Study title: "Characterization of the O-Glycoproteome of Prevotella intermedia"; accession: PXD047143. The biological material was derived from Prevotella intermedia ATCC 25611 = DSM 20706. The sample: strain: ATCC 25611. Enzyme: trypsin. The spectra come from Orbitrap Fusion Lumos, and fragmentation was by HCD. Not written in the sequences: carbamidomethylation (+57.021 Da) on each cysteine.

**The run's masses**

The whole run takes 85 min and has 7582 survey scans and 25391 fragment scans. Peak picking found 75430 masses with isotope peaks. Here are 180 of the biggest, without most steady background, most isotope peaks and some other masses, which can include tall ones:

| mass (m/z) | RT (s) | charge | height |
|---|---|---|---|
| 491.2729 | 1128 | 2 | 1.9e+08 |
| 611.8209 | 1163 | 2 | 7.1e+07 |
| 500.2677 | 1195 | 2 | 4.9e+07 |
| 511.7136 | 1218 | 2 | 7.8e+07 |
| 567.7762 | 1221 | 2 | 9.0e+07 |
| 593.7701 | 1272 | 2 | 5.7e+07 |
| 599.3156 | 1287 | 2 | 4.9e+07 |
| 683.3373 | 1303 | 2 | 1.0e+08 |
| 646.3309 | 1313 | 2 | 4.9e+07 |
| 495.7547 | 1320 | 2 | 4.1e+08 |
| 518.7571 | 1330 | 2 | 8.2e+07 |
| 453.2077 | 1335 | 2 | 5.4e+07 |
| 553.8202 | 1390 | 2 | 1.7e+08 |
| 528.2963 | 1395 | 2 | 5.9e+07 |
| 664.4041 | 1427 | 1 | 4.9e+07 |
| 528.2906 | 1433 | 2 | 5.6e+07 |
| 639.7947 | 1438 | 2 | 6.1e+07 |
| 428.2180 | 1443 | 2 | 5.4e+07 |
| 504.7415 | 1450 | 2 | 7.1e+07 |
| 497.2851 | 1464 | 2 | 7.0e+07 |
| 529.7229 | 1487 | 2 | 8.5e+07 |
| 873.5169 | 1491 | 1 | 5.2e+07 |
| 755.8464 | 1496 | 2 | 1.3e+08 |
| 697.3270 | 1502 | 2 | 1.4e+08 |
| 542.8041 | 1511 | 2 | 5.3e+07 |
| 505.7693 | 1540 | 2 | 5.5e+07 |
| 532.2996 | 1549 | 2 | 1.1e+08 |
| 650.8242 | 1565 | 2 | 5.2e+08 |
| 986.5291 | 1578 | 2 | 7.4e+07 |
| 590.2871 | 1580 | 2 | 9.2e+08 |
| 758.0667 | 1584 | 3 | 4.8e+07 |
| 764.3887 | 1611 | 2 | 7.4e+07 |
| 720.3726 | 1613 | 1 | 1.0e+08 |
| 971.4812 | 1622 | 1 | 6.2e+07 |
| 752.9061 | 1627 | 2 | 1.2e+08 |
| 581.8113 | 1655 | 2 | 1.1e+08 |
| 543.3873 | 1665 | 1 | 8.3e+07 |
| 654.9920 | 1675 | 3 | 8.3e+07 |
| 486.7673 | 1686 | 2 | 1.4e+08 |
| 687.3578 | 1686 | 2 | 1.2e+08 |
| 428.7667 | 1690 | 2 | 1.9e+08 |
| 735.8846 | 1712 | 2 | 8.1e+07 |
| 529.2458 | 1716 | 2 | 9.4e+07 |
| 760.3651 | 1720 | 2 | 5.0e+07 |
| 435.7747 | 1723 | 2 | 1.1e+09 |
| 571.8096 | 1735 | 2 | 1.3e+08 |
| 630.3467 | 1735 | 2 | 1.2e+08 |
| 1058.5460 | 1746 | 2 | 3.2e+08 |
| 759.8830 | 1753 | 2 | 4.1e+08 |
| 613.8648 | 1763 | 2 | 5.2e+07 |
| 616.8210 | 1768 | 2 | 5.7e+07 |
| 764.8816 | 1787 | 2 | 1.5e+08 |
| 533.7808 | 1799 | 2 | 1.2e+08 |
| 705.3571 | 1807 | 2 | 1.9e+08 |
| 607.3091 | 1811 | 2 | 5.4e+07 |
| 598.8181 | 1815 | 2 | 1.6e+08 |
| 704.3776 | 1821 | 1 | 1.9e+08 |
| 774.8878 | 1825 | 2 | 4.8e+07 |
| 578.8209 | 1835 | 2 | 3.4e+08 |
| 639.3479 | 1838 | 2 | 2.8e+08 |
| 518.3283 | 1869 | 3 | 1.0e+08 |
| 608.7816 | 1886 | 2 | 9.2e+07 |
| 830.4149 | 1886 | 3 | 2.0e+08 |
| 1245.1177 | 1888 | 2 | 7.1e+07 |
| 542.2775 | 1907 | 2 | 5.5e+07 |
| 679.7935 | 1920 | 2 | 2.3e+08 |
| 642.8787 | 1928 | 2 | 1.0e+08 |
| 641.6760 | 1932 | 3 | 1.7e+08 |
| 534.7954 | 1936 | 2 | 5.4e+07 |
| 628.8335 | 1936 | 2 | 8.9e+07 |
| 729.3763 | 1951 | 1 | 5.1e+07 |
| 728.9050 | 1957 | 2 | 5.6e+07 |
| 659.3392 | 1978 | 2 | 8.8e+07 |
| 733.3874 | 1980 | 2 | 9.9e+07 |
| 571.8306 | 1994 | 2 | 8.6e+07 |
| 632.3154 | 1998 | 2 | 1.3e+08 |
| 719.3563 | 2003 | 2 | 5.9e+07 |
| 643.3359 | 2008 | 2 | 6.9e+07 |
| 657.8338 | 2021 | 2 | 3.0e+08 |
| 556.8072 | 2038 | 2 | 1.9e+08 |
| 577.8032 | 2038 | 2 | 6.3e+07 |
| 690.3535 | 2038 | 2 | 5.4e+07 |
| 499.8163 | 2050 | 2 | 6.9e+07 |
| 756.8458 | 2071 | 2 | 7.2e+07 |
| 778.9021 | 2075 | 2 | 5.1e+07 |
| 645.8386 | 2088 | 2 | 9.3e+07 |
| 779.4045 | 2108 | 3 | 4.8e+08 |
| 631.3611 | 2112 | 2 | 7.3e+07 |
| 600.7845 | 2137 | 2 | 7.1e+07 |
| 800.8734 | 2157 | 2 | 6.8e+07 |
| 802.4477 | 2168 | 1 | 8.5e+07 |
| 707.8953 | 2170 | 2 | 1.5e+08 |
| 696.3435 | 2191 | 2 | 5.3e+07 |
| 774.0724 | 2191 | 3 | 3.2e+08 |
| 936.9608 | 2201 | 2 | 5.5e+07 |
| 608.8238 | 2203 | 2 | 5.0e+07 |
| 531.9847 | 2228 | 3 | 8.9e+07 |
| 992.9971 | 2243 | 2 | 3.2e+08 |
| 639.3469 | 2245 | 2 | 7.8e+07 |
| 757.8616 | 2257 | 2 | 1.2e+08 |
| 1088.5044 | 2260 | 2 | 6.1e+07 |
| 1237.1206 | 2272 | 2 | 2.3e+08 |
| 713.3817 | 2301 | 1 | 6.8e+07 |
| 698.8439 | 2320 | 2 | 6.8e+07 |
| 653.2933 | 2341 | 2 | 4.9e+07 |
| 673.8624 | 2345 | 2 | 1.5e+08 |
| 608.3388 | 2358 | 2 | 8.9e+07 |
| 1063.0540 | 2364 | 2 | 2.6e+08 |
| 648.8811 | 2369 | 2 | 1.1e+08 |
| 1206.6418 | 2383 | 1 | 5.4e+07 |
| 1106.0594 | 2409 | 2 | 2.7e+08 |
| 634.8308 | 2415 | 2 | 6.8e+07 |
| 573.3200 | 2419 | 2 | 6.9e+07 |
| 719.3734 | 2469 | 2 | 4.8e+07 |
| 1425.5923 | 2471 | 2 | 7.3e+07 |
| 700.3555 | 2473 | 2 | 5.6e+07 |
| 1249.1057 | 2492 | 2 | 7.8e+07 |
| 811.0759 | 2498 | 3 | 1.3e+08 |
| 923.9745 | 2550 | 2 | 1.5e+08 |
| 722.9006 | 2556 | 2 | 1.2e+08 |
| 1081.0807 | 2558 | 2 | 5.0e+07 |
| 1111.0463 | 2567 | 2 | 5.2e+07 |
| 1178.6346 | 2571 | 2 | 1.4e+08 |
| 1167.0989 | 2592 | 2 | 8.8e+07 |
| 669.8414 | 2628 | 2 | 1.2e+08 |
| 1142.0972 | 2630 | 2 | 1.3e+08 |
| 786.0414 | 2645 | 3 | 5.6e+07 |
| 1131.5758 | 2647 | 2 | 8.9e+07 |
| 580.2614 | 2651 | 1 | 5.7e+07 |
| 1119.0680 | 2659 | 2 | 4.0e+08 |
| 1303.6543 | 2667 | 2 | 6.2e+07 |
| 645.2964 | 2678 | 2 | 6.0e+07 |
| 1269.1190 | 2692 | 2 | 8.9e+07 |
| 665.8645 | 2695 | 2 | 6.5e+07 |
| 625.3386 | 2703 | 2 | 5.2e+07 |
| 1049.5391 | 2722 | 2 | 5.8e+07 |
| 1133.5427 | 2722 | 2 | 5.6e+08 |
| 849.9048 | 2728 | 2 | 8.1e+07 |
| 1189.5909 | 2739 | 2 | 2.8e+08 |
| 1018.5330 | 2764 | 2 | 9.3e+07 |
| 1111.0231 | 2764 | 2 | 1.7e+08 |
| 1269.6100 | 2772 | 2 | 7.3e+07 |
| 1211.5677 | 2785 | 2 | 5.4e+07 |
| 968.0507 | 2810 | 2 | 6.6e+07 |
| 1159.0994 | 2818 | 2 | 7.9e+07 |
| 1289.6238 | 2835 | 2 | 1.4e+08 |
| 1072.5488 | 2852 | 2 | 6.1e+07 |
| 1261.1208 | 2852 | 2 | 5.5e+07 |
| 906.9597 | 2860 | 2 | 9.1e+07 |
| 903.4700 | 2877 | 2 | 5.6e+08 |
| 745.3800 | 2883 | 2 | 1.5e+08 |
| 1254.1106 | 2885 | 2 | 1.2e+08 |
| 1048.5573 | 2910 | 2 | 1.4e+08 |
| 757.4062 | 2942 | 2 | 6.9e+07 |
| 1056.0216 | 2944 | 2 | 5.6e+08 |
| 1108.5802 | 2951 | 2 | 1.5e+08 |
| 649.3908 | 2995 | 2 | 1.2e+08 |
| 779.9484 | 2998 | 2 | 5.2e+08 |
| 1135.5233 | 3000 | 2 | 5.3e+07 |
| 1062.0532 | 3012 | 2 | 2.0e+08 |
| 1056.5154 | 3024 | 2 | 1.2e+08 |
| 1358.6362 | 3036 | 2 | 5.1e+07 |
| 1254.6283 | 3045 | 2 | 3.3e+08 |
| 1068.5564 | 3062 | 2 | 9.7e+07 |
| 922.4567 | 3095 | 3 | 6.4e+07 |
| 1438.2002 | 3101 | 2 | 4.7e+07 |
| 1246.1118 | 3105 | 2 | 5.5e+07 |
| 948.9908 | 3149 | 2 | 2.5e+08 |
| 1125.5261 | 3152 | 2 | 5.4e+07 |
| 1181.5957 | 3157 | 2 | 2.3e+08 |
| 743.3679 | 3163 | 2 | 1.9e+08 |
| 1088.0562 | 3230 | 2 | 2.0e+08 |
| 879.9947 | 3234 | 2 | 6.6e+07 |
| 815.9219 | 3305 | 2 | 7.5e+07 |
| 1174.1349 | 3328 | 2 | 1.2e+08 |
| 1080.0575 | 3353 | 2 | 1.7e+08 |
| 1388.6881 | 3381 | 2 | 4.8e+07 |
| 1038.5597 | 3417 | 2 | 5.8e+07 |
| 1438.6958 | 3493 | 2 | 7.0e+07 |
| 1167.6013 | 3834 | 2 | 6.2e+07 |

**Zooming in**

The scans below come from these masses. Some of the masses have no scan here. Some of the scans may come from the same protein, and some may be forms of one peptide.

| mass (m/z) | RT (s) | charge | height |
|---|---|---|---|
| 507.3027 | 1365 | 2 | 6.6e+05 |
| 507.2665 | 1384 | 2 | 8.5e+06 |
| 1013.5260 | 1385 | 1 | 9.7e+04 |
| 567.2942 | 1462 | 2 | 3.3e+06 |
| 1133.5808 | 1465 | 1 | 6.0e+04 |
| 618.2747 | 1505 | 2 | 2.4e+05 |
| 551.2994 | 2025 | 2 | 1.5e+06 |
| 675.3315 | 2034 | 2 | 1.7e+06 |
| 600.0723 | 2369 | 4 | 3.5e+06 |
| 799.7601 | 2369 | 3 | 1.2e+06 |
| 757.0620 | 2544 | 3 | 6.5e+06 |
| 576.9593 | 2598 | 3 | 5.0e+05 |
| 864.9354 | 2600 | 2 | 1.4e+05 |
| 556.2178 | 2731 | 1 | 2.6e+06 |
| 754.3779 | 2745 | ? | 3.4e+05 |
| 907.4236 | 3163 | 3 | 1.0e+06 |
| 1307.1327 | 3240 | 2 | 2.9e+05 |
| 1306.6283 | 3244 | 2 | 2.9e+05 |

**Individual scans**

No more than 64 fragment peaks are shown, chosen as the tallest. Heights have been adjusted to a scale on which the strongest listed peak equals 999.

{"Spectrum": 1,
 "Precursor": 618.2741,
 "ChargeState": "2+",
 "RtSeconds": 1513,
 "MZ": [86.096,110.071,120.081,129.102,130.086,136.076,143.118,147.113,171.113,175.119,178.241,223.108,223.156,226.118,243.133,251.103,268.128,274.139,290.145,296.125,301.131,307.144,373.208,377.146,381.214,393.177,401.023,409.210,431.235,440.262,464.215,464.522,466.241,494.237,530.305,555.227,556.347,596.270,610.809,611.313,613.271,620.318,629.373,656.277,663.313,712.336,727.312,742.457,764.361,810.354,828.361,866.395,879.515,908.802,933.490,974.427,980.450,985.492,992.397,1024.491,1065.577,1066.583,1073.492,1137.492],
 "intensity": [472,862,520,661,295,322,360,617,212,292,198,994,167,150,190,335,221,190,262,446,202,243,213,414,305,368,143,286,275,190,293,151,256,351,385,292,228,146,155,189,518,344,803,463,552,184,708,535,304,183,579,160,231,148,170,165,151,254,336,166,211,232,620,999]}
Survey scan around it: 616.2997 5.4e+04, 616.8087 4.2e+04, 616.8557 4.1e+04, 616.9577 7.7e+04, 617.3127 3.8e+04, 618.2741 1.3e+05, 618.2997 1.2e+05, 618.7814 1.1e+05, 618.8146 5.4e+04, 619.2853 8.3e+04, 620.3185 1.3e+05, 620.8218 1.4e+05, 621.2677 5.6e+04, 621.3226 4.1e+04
Annotated peaks:
y1	175.119
y2	290.145
y5	613.271
y6	712.336
y8	974.427
b3	377.146
immonium H	110.071
immonium F	120.081
Matches:
1. FNDFVAHDDR | 0.98
Probably mixed in: AVADHIVVGAGAR, 2+, precursor 618.35. Ions: b2 171.113, y5 431.235, b5 494.237, y6 530.305, y7 629.373, y8 742.457, y9 879.515, y11 1065.577

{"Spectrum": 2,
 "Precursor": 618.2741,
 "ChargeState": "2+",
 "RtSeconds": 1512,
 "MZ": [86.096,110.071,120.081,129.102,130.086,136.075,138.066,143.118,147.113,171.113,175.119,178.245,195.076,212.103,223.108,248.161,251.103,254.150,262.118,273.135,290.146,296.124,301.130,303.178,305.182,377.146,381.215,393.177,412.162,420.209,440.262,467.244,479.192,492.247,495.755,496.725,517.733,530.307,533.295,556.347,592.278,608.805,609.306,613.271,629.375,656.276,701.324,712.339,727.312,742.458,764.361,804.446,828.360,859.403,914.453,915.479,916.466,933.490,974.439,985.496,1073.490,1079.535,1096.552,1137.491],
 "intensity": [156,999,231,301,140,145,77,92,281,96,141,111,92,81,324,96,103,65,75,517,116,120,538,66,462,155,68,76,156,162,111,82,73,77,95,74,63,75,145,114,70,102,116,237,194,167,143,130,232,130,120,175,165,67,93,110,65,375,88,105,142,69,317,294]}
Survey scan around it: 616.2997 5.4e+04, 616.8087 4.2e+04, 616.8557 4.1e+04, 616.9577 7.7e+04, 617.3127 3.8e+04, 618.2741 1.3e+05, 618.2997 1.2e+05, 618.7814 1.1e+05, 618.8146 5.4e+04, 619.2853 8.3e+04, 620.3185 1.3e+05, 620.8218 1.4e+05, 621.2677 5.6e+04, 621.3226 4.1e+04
The same precursor as scan 1 and at about the same time. Recurring here: scan 1's b3, y1, y2, y5, y6 and y8.
Annotated peaks:
y1	175.119
y2	290.146
y5	613.271
y6	712.339
y7	859.403
y8	974.439
b2	262.118
b3	377.146
immonium H	110.071
immonium F	120.081
Matches:
1. FNDFVAHDDR | 0.99
Probably mixed in: AVADHIVVGAGAR, 2+, precursor 618.35. Ions: b2 171.113, y3 303.178, y6 530.307, y7 629.375, y8 742.458

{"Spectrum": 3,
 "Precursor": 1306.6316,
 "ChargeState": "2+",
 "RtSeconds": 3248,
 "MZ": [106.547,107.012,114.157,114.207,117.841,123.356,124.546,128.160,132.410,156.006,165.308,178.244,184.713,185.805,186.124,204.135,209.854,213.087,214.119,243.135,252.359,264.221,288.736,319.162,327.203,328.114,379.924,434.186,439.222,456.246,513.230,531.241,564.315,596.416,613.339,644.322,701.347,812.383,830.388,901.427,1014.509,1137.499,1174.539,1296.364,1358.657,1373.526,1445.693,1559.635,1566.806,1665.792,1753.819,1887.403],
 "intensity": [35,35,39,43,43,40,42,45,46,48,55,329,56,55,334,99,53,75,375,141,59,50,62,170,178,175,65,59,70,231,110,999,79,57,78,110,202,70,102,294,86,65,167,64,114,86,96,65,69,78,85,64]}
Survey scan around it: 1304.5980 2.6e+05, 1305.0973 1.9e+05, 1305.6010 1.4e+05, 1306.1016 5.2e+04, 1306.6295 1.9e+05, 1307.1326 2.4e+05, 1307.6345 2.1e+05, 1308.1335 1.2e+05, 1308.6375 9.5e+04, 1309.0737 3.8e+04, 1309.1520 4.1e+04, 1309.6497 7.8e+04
Annotated peaks:
y2	204.135
y3	319.162
y4	434.186
y5	531.241
y6	644.322
y7	701.347
y8	830.388
y9	901.427
y10	1014.509
y11	1174.539
y13	1358.657
y14	1445.693
y16	1665.792
b2	214.119
b3	327.203
b4	456.246
y5-H2O	513.230
y8-H2O	812.383
b4-NH3	439.222
a2	186.124
internal PD	213.087
internal LE	243.135
internal PDD	328.114
Matches:
1. NVLEVGTFSGYSAICIAEGLPDDGK | 0.99

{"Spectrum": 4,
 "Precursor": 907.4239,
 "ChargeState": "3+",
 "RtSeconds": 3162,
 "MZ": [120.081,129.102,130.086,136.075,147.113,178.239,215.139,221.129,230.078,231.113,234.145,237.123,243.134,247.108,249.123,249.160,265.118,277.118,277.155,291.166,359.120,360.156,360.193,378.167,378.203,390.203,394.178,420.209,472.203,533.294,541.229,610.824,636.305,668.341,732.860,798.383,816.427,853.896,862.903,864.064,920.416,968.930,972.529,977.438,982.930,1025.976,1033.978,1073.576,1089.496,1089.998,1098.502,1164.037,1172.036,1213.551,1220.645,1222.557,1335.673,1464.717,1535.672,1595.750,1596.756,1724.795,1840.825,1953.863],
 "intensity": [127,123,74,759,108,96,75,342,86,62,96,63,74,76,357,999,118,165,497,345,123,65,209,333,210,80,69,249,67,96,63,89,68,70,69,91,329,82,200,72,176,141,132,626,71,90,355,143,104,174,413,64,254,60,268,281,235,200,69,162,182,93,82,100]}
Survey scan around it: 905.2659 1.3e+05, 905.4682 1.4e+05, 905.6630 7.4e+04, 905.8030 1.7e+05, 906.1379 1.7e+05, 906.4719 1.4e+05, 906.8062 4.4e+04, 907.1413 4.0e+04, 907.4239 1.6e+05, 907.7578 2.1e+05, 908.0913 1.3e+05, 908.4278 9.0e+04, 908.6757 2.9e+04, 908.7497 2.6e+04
Annotated peaks:
y1	147.113
y2	234.145
y3	291.166
y4	420.209
y5	533.294
y6++	360.193
y7	816.427
y8	972.529
y9	1073.576
y10	1220.645
y10++	610.824
y11	1335.673
y11++	668.341
y12	1464.717
y12++	732.860
y13	1595.750
y13++	798.383
y14	1724.795
y14++	862.903
y15++	920.416
y16	1953.863
y16++	977.438
y17++	1033.978
y18++	1098.502
y19++	1172.036
y20++	1222.557
b2	277.155
b3	378.203
y1-H2O	129.102
y1-NH3	130.086
y14-H2O++	853.896
y16-NH3++	968.930
y18-H2O++	1089.496
y18-NH3++	1089.998
y20-H2O++	1213.551
b5-H2O	636.305
a2	249.160
internal EI-CO	215.139
internal TF-CO	221.129
internal ND	230.078
internal TF-H2O	231.113
internal YT-CO	237.123
internal EI	243.134
internal YT-H2O	247.108
internal TF	249.123
internal YT	265.118
internal FE	277.118
internal NDE	359.120
internal TFE-H2O	360.156
internal TFE	378.167
internal FEI	390.203
internal EIND	472.203
internal YTFE	541.229
immonium F	120.081
immonium Y	136.075
y13 iso1	1596.756
Matches:
1. LYTFEINDEMEDFTRPWIEGSK | 0.99

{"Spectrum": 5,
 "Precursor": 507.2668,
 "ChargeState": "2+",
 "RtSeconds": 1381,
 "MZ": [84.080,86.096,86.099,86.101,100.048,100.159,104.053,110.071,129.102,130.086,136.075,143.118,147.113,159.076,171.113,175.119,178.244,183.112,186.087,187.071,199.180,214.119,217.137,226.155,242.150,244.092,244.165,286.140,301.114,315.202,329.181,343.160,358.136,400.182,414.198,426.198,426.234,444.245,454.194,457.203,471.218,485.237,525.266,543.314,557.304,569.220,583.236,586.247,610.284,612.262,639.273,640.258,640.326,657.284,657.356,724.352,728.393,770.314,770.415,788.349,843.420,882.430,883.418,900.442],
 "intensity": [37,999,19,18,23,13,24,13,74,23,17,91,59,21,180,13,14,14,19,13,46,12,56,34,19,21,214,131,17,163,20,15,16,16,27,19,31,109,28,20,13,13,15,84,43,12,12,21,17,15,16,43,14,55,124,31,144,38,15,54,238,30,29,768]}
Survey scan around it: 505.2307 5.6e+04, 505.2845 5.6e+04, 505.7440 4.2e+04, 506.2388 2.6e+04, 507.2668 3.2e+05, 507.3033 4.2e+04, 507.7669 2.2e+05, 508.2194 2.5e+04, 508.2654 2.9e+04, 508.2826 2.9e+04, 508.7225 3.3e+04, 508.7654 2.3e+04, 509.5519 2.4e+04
Annotated peaks:
y1	147.113
y2	244.165
y3	315.202
y4	444.245
y5	543.314
y6	657.356
y6++	329.181
y7	728.393
y8	843.420
y9	900.442
b2	171.113
b3	286.140
b5	471.218
y1-H2O	129.102
y1-NH3	130.086
y2-H2O	226.155
y4-H2O	426.234
y6-NH3	640.326
y9-H2O	882.430
y9-NH3	883.418
b5-NH3	454.194
a2	143.118
internal DA-CO	159.076
internal AN	186.087
internal DA	187.071
internal NV	214.119
internal GDA	244.092
internal DAN	301.114
internal NVE	343.160
internal GDAN	358.136
internal DANV	400.182
internal ANVE	414.198
immonium K-NH3	84.080
immonium L/I	86.096
Matches:
1. IGDANVEAPK | 0.99

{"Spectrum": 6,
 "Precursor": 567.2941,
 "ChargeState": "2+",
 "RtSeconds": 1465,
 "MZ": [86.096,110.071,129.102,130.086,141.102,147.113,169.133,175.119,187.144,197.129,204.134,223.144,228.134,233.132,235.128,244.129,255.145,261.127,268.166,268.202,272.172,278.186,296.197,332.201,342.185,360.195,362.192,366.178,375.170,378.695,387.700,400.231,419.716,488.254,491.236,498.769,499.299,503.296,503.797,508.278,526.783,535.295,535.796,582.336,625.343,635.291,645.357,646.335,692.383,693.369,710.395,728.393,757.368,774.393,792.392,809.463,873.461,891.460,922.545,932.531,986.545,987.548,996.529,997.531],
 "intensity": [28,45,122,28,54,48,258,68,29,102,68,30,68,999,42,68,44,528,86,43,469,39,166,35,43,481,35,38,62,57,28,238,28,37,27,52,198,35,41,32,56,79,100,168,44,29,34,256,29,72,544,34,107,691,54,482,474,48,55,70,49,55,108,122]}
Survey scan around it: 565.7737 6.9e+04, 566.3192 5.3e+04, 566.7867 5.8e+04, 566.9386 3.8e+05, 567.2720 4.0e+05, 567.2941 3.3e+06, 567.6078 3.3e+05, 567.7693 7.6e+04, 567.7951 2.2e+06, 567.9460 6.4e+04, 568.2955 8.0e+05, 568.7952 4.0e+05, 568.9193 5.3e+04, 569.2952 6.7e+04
Annotated peaks:
y1	175.119
y2	272.172
y3	400.231
y4	499.299
y5	646.335
y6	774.393
y6++	387.700
y7	873.461
y8	986.545
b2	261.127
b3	360.195
b4	488.254
b5	635.291
y2-NH3	255.145
y5-CH4SO	582.336
y6-CH4SO	710.395
y6-NH3	757.368
y7-CH4SO	809.463
y8-CH4SO	922.545
b2-CH4SO	197.129
b3-CH4SO	296.197
b3-H2O	342.185
a2	233.132
a3	332.201
parent-CH4SO++	535.295
internal VQ	228.134
internal VQM(+15.99)	375.170
immonium L/I	86.096
parent-CH4SO++ iso1	535.796
y8 iso1	987.548
Matches:
1. M(+15.99)LVQM(+15.99)VQPR | 0.99

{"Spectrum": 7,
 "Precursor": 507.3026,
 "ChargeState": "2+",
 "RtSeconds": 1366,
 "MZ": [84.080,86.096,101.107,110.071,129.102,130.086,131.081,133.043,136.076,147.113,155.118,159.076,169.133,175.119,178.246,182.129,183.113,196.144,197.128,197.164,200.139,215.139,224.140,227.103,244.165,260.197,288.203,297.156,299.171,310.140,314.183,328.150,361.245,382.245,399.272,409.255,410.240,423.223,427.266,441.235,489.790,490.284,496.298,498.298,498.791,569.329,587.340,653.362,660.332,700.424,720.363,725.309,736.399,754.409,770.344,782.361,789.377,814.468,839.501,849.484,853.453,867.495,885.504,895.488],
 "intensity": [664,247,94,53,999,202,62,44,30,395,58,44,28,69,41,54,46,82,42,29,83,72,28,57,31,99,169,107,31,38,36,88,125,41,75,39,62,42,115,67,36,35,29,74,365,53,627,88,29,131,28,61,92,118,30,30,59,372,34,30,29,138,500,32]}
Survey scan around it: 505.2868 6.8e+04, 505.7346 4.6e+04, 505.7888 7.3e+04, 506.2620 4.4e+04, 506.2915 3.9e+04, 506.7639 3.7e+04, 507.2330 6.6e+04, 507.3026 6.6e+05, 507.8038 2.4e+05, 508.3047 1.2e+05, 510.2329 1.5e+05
Annotated peaks:
y1	147.113
y2	260.197
y3	361.245
y4	490.284
y5	587.340
y6	700.424
y7	814.468
y8	885.504
b2	200.139
b3	314.183
b4	427.266
b6	653.362
b7	754.409
b8	867.495
y1-H2O	129.102
y1-NH3	130.086
y5-H2O	569.329
b2-H2O	182.129
b2-NH3	183.113
b3-NH3	297.156
b4-H2O	409.255
b4-NH3	410.240
b7-H2O	736.399
b8-H2O	849.484
a1	101.107
a4	399.272
a8	839.501
parent-H2O++	498.298
parent-NH3++	498.791
internal TL-H2O	197.128
internal TL	215.139
internal PE	227.103
internal ANL	299.171
internal PET-H2O	310.140
internal PET	328.150
internal LPET	441.235
immonium K-NH3	84.080
immonium L/I	86.096
Matches:
1. KANLPETLK | 0.99

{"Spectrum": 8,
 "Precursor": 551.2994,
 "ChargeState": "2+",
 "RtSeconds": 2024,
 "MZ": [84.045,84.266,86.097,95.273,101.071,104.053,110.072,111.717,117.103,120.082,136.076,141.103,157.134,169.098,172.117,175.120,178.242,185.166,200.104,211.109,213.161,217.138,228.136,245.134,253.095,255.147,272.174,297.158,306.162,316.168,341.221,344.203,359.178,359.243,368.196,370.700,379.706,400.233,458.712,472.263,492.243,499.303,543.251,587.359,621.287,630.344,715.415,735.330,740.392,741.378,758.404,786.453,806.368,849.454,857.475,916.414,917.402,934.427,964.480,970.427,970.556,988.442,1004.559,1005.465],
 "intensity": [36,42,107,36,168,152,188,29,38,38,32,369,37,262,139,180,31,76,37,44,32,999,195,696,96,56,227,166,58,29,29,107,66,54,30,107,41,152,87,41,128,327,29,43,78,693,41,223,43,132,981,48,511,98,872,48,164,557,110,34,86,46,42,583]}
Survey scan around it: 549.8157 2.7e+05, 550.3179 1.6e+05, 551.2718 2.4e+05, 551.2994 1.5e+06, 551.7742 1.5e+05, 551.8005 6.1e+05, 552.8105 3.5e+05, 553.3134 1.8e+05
Against scan 6, the neutral mass is about 31.99 Da lighter. Recurring here: that scan's y1, y2, y3 and y4.
Annotated peaks:
y1	175.120
y2	272.174
y3	400.233
y4	499.303
y5	630.344
y6	758.404
y6++	379.706
y7	857.475
y8	970.556
b2	245.134
b3	344.203
b4	472.263
y2-NH3	255.147
y6-NH3	741.378
a2	217.138
internal LV-CO	185.166
internal LV	213.161
internal VQ	228.136
internal LVQ	341.221
internal VQM	359.178
immonium Q-NH3	84.045
immonium L/I	86.097
immonium Q	101.071
immonium M	104.053
Matches:
1. MLVQMVQPR | 0.99

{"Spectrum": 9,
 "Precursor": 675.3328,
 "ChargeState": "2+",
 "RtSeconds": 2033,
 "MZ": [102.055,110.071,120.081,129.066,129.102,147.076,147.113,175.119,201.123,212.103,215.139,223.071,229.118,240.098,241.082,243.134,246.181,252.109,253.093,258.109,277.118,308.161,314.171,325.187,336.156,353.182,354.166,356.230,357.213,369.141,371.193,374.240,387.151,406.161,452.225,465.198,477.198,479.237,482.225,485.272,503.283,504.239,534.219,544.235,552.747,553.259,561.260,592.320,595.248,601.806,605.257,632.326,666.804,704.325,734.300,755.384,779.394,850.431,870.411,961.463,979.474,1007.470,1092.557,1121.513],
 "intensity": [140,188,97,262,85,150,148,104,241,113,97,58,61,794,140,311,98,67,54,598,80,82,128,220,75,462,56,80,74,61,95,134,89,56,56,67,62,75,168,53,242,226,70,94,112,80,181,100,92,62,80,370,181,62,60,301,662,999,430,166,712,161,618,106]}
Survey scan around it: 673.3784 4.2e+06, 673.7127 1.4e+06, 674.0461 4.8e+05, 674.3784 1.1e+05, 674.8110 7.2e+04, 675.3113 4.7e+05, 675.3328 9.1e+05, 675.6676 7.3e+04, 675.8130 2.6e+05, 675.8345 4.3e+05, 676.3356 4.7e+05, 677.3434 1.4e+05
Annotated peaks:
y1	147.113
y2	246.181
y3	374.240
y4	503.283
y5	632.326
y6	779.394
y7	850.431
y8	979.474
y9	1092.557
b2	258.109
b3	371.193
y1-H2O	129.102
y3-H2O	356.230
y3-NH3	357.213
y4-H2O	485.272
y8-H2O	961.463
y10-H2O++	601.806
b2-H2O	240.098
b2-NH3	241.082
b3-H2O	353.182
b3-NH3	354.166
b4-H2O	482.225
b5-H2O	553.259
a1	102.055
internal LE-CO	215.139
internal LE	243.134
internal FE	277.118
internal LEA	314.171
internal EEQ-H2O	369.141
internal EEQ	387.151
internal FEE	406.161
internal EAFE	477.198
internal FEEQ	534.219
immonium F	120.081
Matches:
1. EQLEAFEEQVK | 0.99

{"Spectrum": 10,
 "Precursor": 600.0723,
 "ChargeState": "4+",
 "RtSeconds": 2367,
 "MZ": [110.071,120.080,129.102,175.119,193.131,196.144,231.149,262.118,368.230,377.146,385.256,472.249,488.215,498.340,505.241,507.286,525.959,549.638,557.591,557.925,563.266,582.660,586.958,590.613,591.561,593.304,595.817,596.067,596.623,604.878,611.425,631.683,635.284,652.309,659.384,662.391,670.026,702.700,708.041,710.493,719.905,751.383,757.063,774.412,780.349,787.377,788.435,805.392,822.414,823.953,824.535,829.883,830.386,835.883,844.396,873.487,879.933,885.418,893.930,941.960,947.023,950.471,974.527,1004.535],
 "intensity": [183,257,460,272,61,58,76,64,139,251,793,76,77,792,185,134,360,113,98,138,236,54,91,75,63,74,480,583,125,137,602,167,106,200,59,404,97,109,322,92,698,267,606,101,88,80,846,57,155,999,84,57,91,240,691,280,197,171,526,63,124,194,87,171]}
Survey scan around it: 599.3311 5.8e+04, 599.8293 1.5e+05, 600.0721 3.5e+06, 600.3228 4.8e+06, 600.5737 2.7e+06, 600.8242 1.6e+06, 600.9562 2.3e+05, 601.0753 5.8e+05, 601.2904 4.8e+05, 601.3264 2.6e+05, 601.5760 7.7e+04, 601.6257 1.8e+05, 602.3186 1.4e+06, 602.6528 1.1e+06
Annotated peaks:
y1	175.119
y3	385.256
y3++	193.131
y4	498.340
y5	611.425
y6	710.493
y7	824.535
y10++	604.878
y11++	662.391
y12++	719.905
y13++	788.435
y13+++	525.959
y14++	823.953
y14+++	549.638
y15++	873.487
y15+++	582.660
y16++	947.023
y16+++	631.683
y17++	1004.535
y17+++	670.026
y18+++	708.041
y19+++	757.063
b4	505.241
b5	652.309
b6	751.383
b7	822.414
b13++	787.377
b14++	844.396
b14+++	563.266
b15++	893.930
b16++	950.471
y3-NH3	368.230
b4-NH3	488.215
b5-NH3	635.284
b7-NH3	805.392
b14-NH3++	835.883
b15-NH3++	885.418
b16-NH3++	941.960
parent-NH3++++	595.817
internal FN	262.118
internal FND	377.146
immonium H	110.071
immonium F	120.080
parent-NH3++++ iso1	596.067
Matches:
1. KFNDFVAHDDRVENVILPLR | 0.99

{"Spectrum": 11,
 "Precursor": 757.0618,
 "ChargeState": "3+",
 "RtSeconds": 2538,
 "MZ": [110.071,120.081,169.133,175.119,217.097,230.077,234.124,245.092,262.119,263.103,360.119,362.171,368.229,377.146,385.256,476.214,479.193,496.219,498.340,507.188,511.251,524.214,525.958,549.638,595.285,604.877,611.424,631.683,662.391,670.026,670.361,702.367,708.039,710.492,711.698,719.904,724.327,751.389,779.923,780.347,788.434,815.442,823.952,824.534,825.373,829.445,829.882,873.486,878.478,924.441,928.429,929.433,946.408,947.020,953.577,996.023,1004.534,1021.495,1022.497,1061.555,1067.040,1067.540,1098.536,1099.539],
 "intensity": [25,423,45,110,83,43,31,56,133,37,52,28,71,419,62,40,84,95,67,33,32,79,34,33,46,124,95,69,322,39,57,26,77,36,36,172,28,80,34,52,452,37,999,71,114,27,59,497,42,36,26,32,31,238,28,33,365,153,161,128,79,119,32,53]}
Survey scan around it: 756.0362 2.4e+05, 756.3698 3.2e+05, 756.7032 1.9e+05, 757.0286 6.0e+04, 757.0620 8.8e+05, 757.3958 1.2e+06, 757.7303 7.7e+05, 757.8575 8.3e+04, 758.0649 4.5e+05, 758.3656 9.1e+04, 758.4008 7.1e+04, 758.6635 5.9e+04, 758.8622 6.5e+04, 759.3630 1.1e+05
Against scan 10, this peptide measures about 128.10 Da lighter. The peaks in common include that scan's y13++, y14++, y15++, y16++, y16+++, y17++, y17+++ and y18+++. Moved by the same mass, divided by the ion's charge: that scan's b4 to 377.146 (b3 here), b5 to 524.214 (b4 here), b14++ to 780.347 (b13++ here), b15++ to 829.882 (b14++ here).
Annotated peaks:
y1	175.119
y3	385.256
y4	498.340
y5	611.424
y6	710.492
y7	824.534
y8	953.577
y10++	604.877
y11++	662.391
y12++	719.904
y13++	788.434
y14++	823.952
y15++	873.486
y16++	947.020
y16+++	631.683
y17++	1004.534
y17+++	670.026
y18++	1061.555
y18+++	708.039
b2	262.119
b3	377.146
b4	524.214
b8	946.408
b13++	780.347
b14++	829.882
y3-NH3	368.229
y13-NH3++	779.923
y14-NH3++	815.442
y17-NH3++	996.023
b2-NH3	245.092
b3-NH3	360.119
b4-NH3	507.188
a2	234.124
a4	496.219
parent-NH3+++	751.389
internal ND	230.077
internal DF	263.103
internal DFV	362.171
internal NDFV	476.214
immonium H	110.071
immonium F	120.081
y17+++ iso1	670.361
Matches:
1. FNDFVAHDDRVENVILPLR | 0.99

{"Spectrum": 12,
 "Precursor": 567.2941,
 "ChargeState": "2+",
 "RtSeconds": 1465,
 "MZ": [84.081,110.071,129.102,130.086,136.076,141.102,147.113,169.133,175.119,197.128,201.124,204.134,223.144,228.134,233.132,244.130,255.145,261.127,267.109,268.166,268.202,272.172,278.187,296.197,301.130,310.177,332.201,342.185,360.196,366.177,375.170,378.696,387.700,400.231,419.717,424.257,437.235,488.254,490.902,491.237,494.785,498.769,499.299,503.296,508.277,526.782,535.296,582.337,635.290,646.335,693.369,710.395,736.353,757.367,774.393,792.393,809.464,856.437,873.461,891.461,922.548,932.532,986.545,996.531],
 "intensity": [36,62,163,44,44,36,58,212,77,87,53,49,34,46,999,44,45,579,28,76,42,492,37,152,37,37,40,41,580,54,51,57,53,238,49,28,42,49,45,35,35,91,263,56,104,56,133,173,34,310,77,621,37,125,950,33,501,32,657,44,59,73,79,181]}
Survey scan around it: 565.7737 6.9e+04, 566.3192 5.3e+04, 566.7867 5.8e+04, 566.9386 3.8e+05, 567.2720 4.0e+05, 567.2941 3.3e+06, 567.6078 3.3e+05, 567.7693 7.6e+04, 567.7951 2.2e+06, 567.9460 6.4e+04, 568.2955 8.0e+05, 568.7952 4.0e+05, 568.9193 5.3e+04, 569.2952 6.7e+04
The same precursor as scan 6 and at about the same time. The peaks in common include scan 6's y2, y3, y4, y5, y6, y6++, y7 and y8.
Annotated peaks:
y1	175.119
y2	272.172
y3	400.231
y4	499.299
y5	646.335
y6	774.393
y6++	387.700
y7	873.461
y7++	437.235
y8	986.545
b2	261.127
b3	360.196
b4	488.254
b5	635.290
y2-NH3	255.145
y5-CH4SO	582.337
y6-CH4SO	710.395
y6-NH3	757.367
y7-CH4SO	809.464
y7-NH3	856.437
y8-CH4SO	922.548
b2-CH4SO	197.128
b3-CH4SO	296.197
b3-H2O	342.185
b4-CH4SO	424.257
a2	233.132
a3	332.201
parent-CH4SO++	535.296
internal VQ	228.134
internal VQM(+15.99)	375.170
Matches:
1. M(+15.99)LVQM(+15.99)VQPR | 0.99

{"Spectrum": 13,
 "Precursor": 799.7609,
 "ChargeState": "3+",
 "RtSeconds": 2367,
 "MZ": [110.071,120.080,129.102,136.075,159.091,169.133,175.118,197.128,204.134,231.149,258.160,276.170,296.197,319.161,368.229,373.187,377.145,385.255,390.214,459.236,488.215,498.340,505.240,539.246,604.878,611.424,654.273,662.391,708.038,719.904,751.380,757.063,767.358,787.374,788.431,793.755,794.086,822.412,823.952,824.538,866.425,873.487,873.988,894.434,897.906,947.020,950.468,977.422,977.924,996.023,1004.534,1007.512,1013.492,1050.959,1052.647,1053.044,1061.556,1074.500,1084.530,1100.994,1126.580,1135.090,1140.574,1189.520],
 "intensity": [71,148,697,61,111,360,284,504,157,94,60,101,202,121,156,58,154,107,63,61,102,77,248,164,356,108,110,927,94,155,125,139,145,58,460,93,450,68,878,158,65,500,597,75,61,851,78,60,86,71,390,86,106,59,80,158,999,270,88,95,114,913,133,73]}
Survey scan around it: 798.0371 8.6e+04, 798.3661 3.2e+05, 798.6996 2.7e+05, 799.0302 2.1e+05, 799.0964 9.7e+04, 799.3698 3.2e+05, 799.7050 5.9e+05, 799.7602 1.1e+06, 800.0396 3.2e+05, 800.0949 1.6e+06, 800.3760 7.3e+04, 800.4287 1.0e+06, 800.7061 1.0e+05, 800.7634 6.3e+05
The same neutral mass as scan 10, in a different charge state and at about the same time. Shared peaks include scan 10's y12++, y13++, y14++, y15++, y16++, y17++, y18+++ and y19+++.
Annotated peaks:
y1	175.118
y3	385.255
y4	498.340
y5	611.424
y7	824.538
y9	1052.647
y10++	604.878
y11++	662.391
y12++	719.904
y13++	788.431
y14++	823.952
y15++	873.487
y16++	947.020
y17++	1004.534
y18++	1061.556
y18+++	708.038
y19++	1135.090
y19+++	757.063
b2	276.170
b3	390.214
b4	505.240
b6	751.380
b7	822.412
b9	1074.500
b10	1189.520
b13++	787.374
b16++	950.468
y3-NH3	368.229
y17-NH3++	996.023
y18-NH3++	1053.044
y19-NH3++	1126.580
b2-H2O	258.160
b3-NH3	373.187
b4-NH3	488.215
parent-H2O+++	793.755
parent-NH3+++	794.086
internal FND	377.145
immonium H	110.071
immonium F	120.080
y15++ iso1	873.988
Matches:
1. KFNDFVAHDDRVENVILPLR | 0.99

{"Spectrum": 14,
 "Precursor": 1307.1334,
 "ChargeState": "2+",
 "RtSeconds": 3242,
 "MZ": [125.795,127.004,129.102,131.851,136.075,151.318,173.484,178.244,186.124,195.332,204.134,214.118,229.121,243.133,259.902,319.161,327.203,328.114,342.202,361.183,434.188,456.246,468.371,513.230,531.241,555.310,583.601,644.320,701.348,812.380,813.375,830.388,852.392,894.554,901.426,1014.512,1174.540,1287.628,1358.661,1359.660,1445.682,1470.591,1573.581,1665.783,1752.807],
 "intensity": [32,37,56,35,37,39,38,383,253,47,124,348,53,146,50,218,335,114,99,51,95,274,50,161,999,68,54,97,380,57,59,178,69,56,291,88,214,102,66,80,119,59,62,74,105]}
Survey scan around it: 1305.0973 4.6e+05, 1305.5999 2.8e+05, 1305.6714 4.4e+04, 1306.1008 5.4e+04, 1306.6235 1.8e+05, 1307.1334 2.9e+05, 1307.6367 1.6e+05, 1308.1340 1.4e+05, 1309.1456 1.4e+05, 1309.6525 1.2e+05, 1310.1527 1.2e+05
Annotated peaks:
y2	204.134
y3	319.161
y4	434.188
y5	531.241
y6	644.320
y7	701.348
y8	830.388
y9	901.426
y10	1014.512
y11	1174.540
y12	1287.628
y13	1358.661
y14	1445.682
y16	1665.783
y17	1752.807
b2	214.118
b3	327.203
b4	456.246
b5	555.310
y1-H2O	129.102
y5-H2O	513.230
y8-H2O	812.380
a2	186.124
internal LE	243.133
internal PDD	328.114
internal VLE	342.202
immonium Y	136.075
y13 iso1	1359.660
Matches:
1. NVLEVGTFSGYSAICIAEGLPDDGK selected as M+1 | 0.99

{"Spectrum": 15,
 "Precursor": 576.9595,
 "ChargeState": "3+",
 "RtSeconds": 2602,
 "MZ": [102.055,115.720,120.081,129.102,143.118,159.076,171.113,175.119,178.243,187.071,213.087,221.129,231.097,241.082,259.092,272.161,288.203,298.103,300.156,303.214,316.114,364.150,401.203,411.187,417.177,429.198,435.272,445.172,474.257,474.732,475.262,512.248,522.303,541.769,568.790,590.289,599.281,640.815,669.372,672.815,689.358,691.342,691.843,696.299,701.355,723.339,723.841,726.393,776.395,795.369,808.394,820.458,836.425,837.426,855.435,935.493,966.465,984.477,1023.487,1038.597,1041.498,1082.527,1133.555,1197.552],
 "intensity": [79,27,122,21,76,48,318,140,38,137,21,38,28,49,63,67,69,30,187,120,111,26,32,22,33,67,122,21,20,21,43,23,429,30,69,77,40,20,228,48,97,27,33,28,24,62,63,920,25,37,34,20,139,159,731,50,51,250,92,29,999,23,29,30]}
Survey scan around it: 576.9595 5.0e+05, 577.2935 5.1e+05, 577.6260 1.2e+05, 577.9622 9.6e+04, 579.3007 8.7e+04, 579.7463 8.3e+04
Annotated peaks:
y1	175.119
y2	303.214
y4	475.262
y5	590.289
y6	689.358
y7	836.425
y8	935.493
y9	1082.527
y9++	541.769
y10	1197.552
y10++	599.281
y11++	672.815
y12++	723.339
y14++	808.394
b2	171.113
y10-CH4SO	1133.555
y11-CH4SO++	640.815
y12-CH4SO++	691.342
y14-CH4SO++	776.395
a2	143.118
internal GIT	272.161
internal TFD	364.150
immonium F	120.081
y12-CH4SO++ iso1	691.843
y12++ iso1	723.841
Matches:
1. LGITFDM(+15.99)VFVDGDKR | 0.99
Probably mixed in: LGEEGFSFLR, 2+, precursor 577.80. Ions: y2 288.203, b3 300.156, b4 429.198, y3 435.272, y4 522.303, y5 669.372, y6 726.393, y7 855.435, y8 984.477, y9 1041.498

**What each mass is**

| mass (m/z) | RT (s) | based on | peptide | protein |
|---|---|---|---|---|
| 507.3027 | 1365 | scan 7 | KANLPETLK | Hydrolase TatD (A0A2G8I826) |
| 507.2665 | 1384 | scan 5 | IGDANVEAPK | O-methyltransferase (A0A2M8TIG2) |
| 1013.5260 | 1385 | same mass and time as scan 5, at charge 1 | IGDANVEAPK | O-methyltransferase (A0A2M8TIG2) |
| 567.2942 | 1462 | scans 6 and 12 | M(+15.99)LVQM(+15.99)VQPR | O-methyltransferase (A0A2M8TIG2) |
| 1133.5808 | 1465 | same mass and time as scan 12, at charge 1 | M(+15.99)LVQM(+15.99)VQPR | O-methyltransferase (A0A2M8TIG2) |
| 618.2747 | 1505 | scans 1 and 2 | FNDFVAHDDR | O-methyltransferase (A0A2M8TIG2) |
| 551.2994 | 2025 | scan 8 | MLVQMVQPR | O-methyltransferase (A0A2M8TIG2) |
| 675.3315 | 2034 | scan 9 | EQLEAFEEQVK | Hydrolase TatD (A0A2G8I826) |
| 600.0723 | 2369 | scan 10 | KFNDFVAHDDRVENVILPLR | O-methyltransferase (A0A2M8TIG2) |
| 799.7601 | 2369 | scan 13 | KFNDFVAHDDRVENVILPLR | O-methyltransferase (A0A2M8TIG2) |
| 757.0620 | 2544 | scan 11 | FNDFVAHDDRVENVILPLR | O-methyltransferase (A0A2M8TIG2) |
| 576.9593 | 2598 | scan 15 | LGITFDM(+15.99)VFVDGDKR | O-methyltransferase (A0A2M8TIG2) |
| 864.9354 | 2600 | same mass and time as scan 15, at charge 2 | LGITFDM(+15.99)VFVDGDKR | O-methyltransferase (A0A2M8TIG2) |
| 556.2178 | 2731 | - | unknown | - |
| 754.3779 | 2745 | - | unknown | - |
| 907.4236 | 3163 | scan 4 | LYTFEINDEMEDFTRPWIEGSK | O-methyltransferase (A0A2M8TIG2) |
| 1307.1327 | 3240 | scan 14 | NVLEVGTFSGYSAICIAEGLPDDGK selected as M+1 | O-methyltransferase (A0A2M8TIG2) (or a close relative) |
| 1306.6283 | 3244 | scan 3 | NVLEVGTFSGYSAICIAEGLPDDGK | O-methyltransferase (A0A2M8TIG2) (or a close relative) |

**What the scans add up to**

- Scans 1, 2, 3, 4, 5, 6, 8, 10, 11, 12, 13, 14 and 15: 8 peptides of O-methyltransferase (CTM59_10785, A0A2M8TIG2). These scans cover residues 50-105, 114-138 and 184-203 of its 212 residues. 1 of the peptides could also come from a close relative.
- Scans 7 and 9: 2 peptides of Hydrolase TatD (CTI18_12220, A0A2G8I826). These scans cover residues 108-118 and 185-193 of its 257 residues.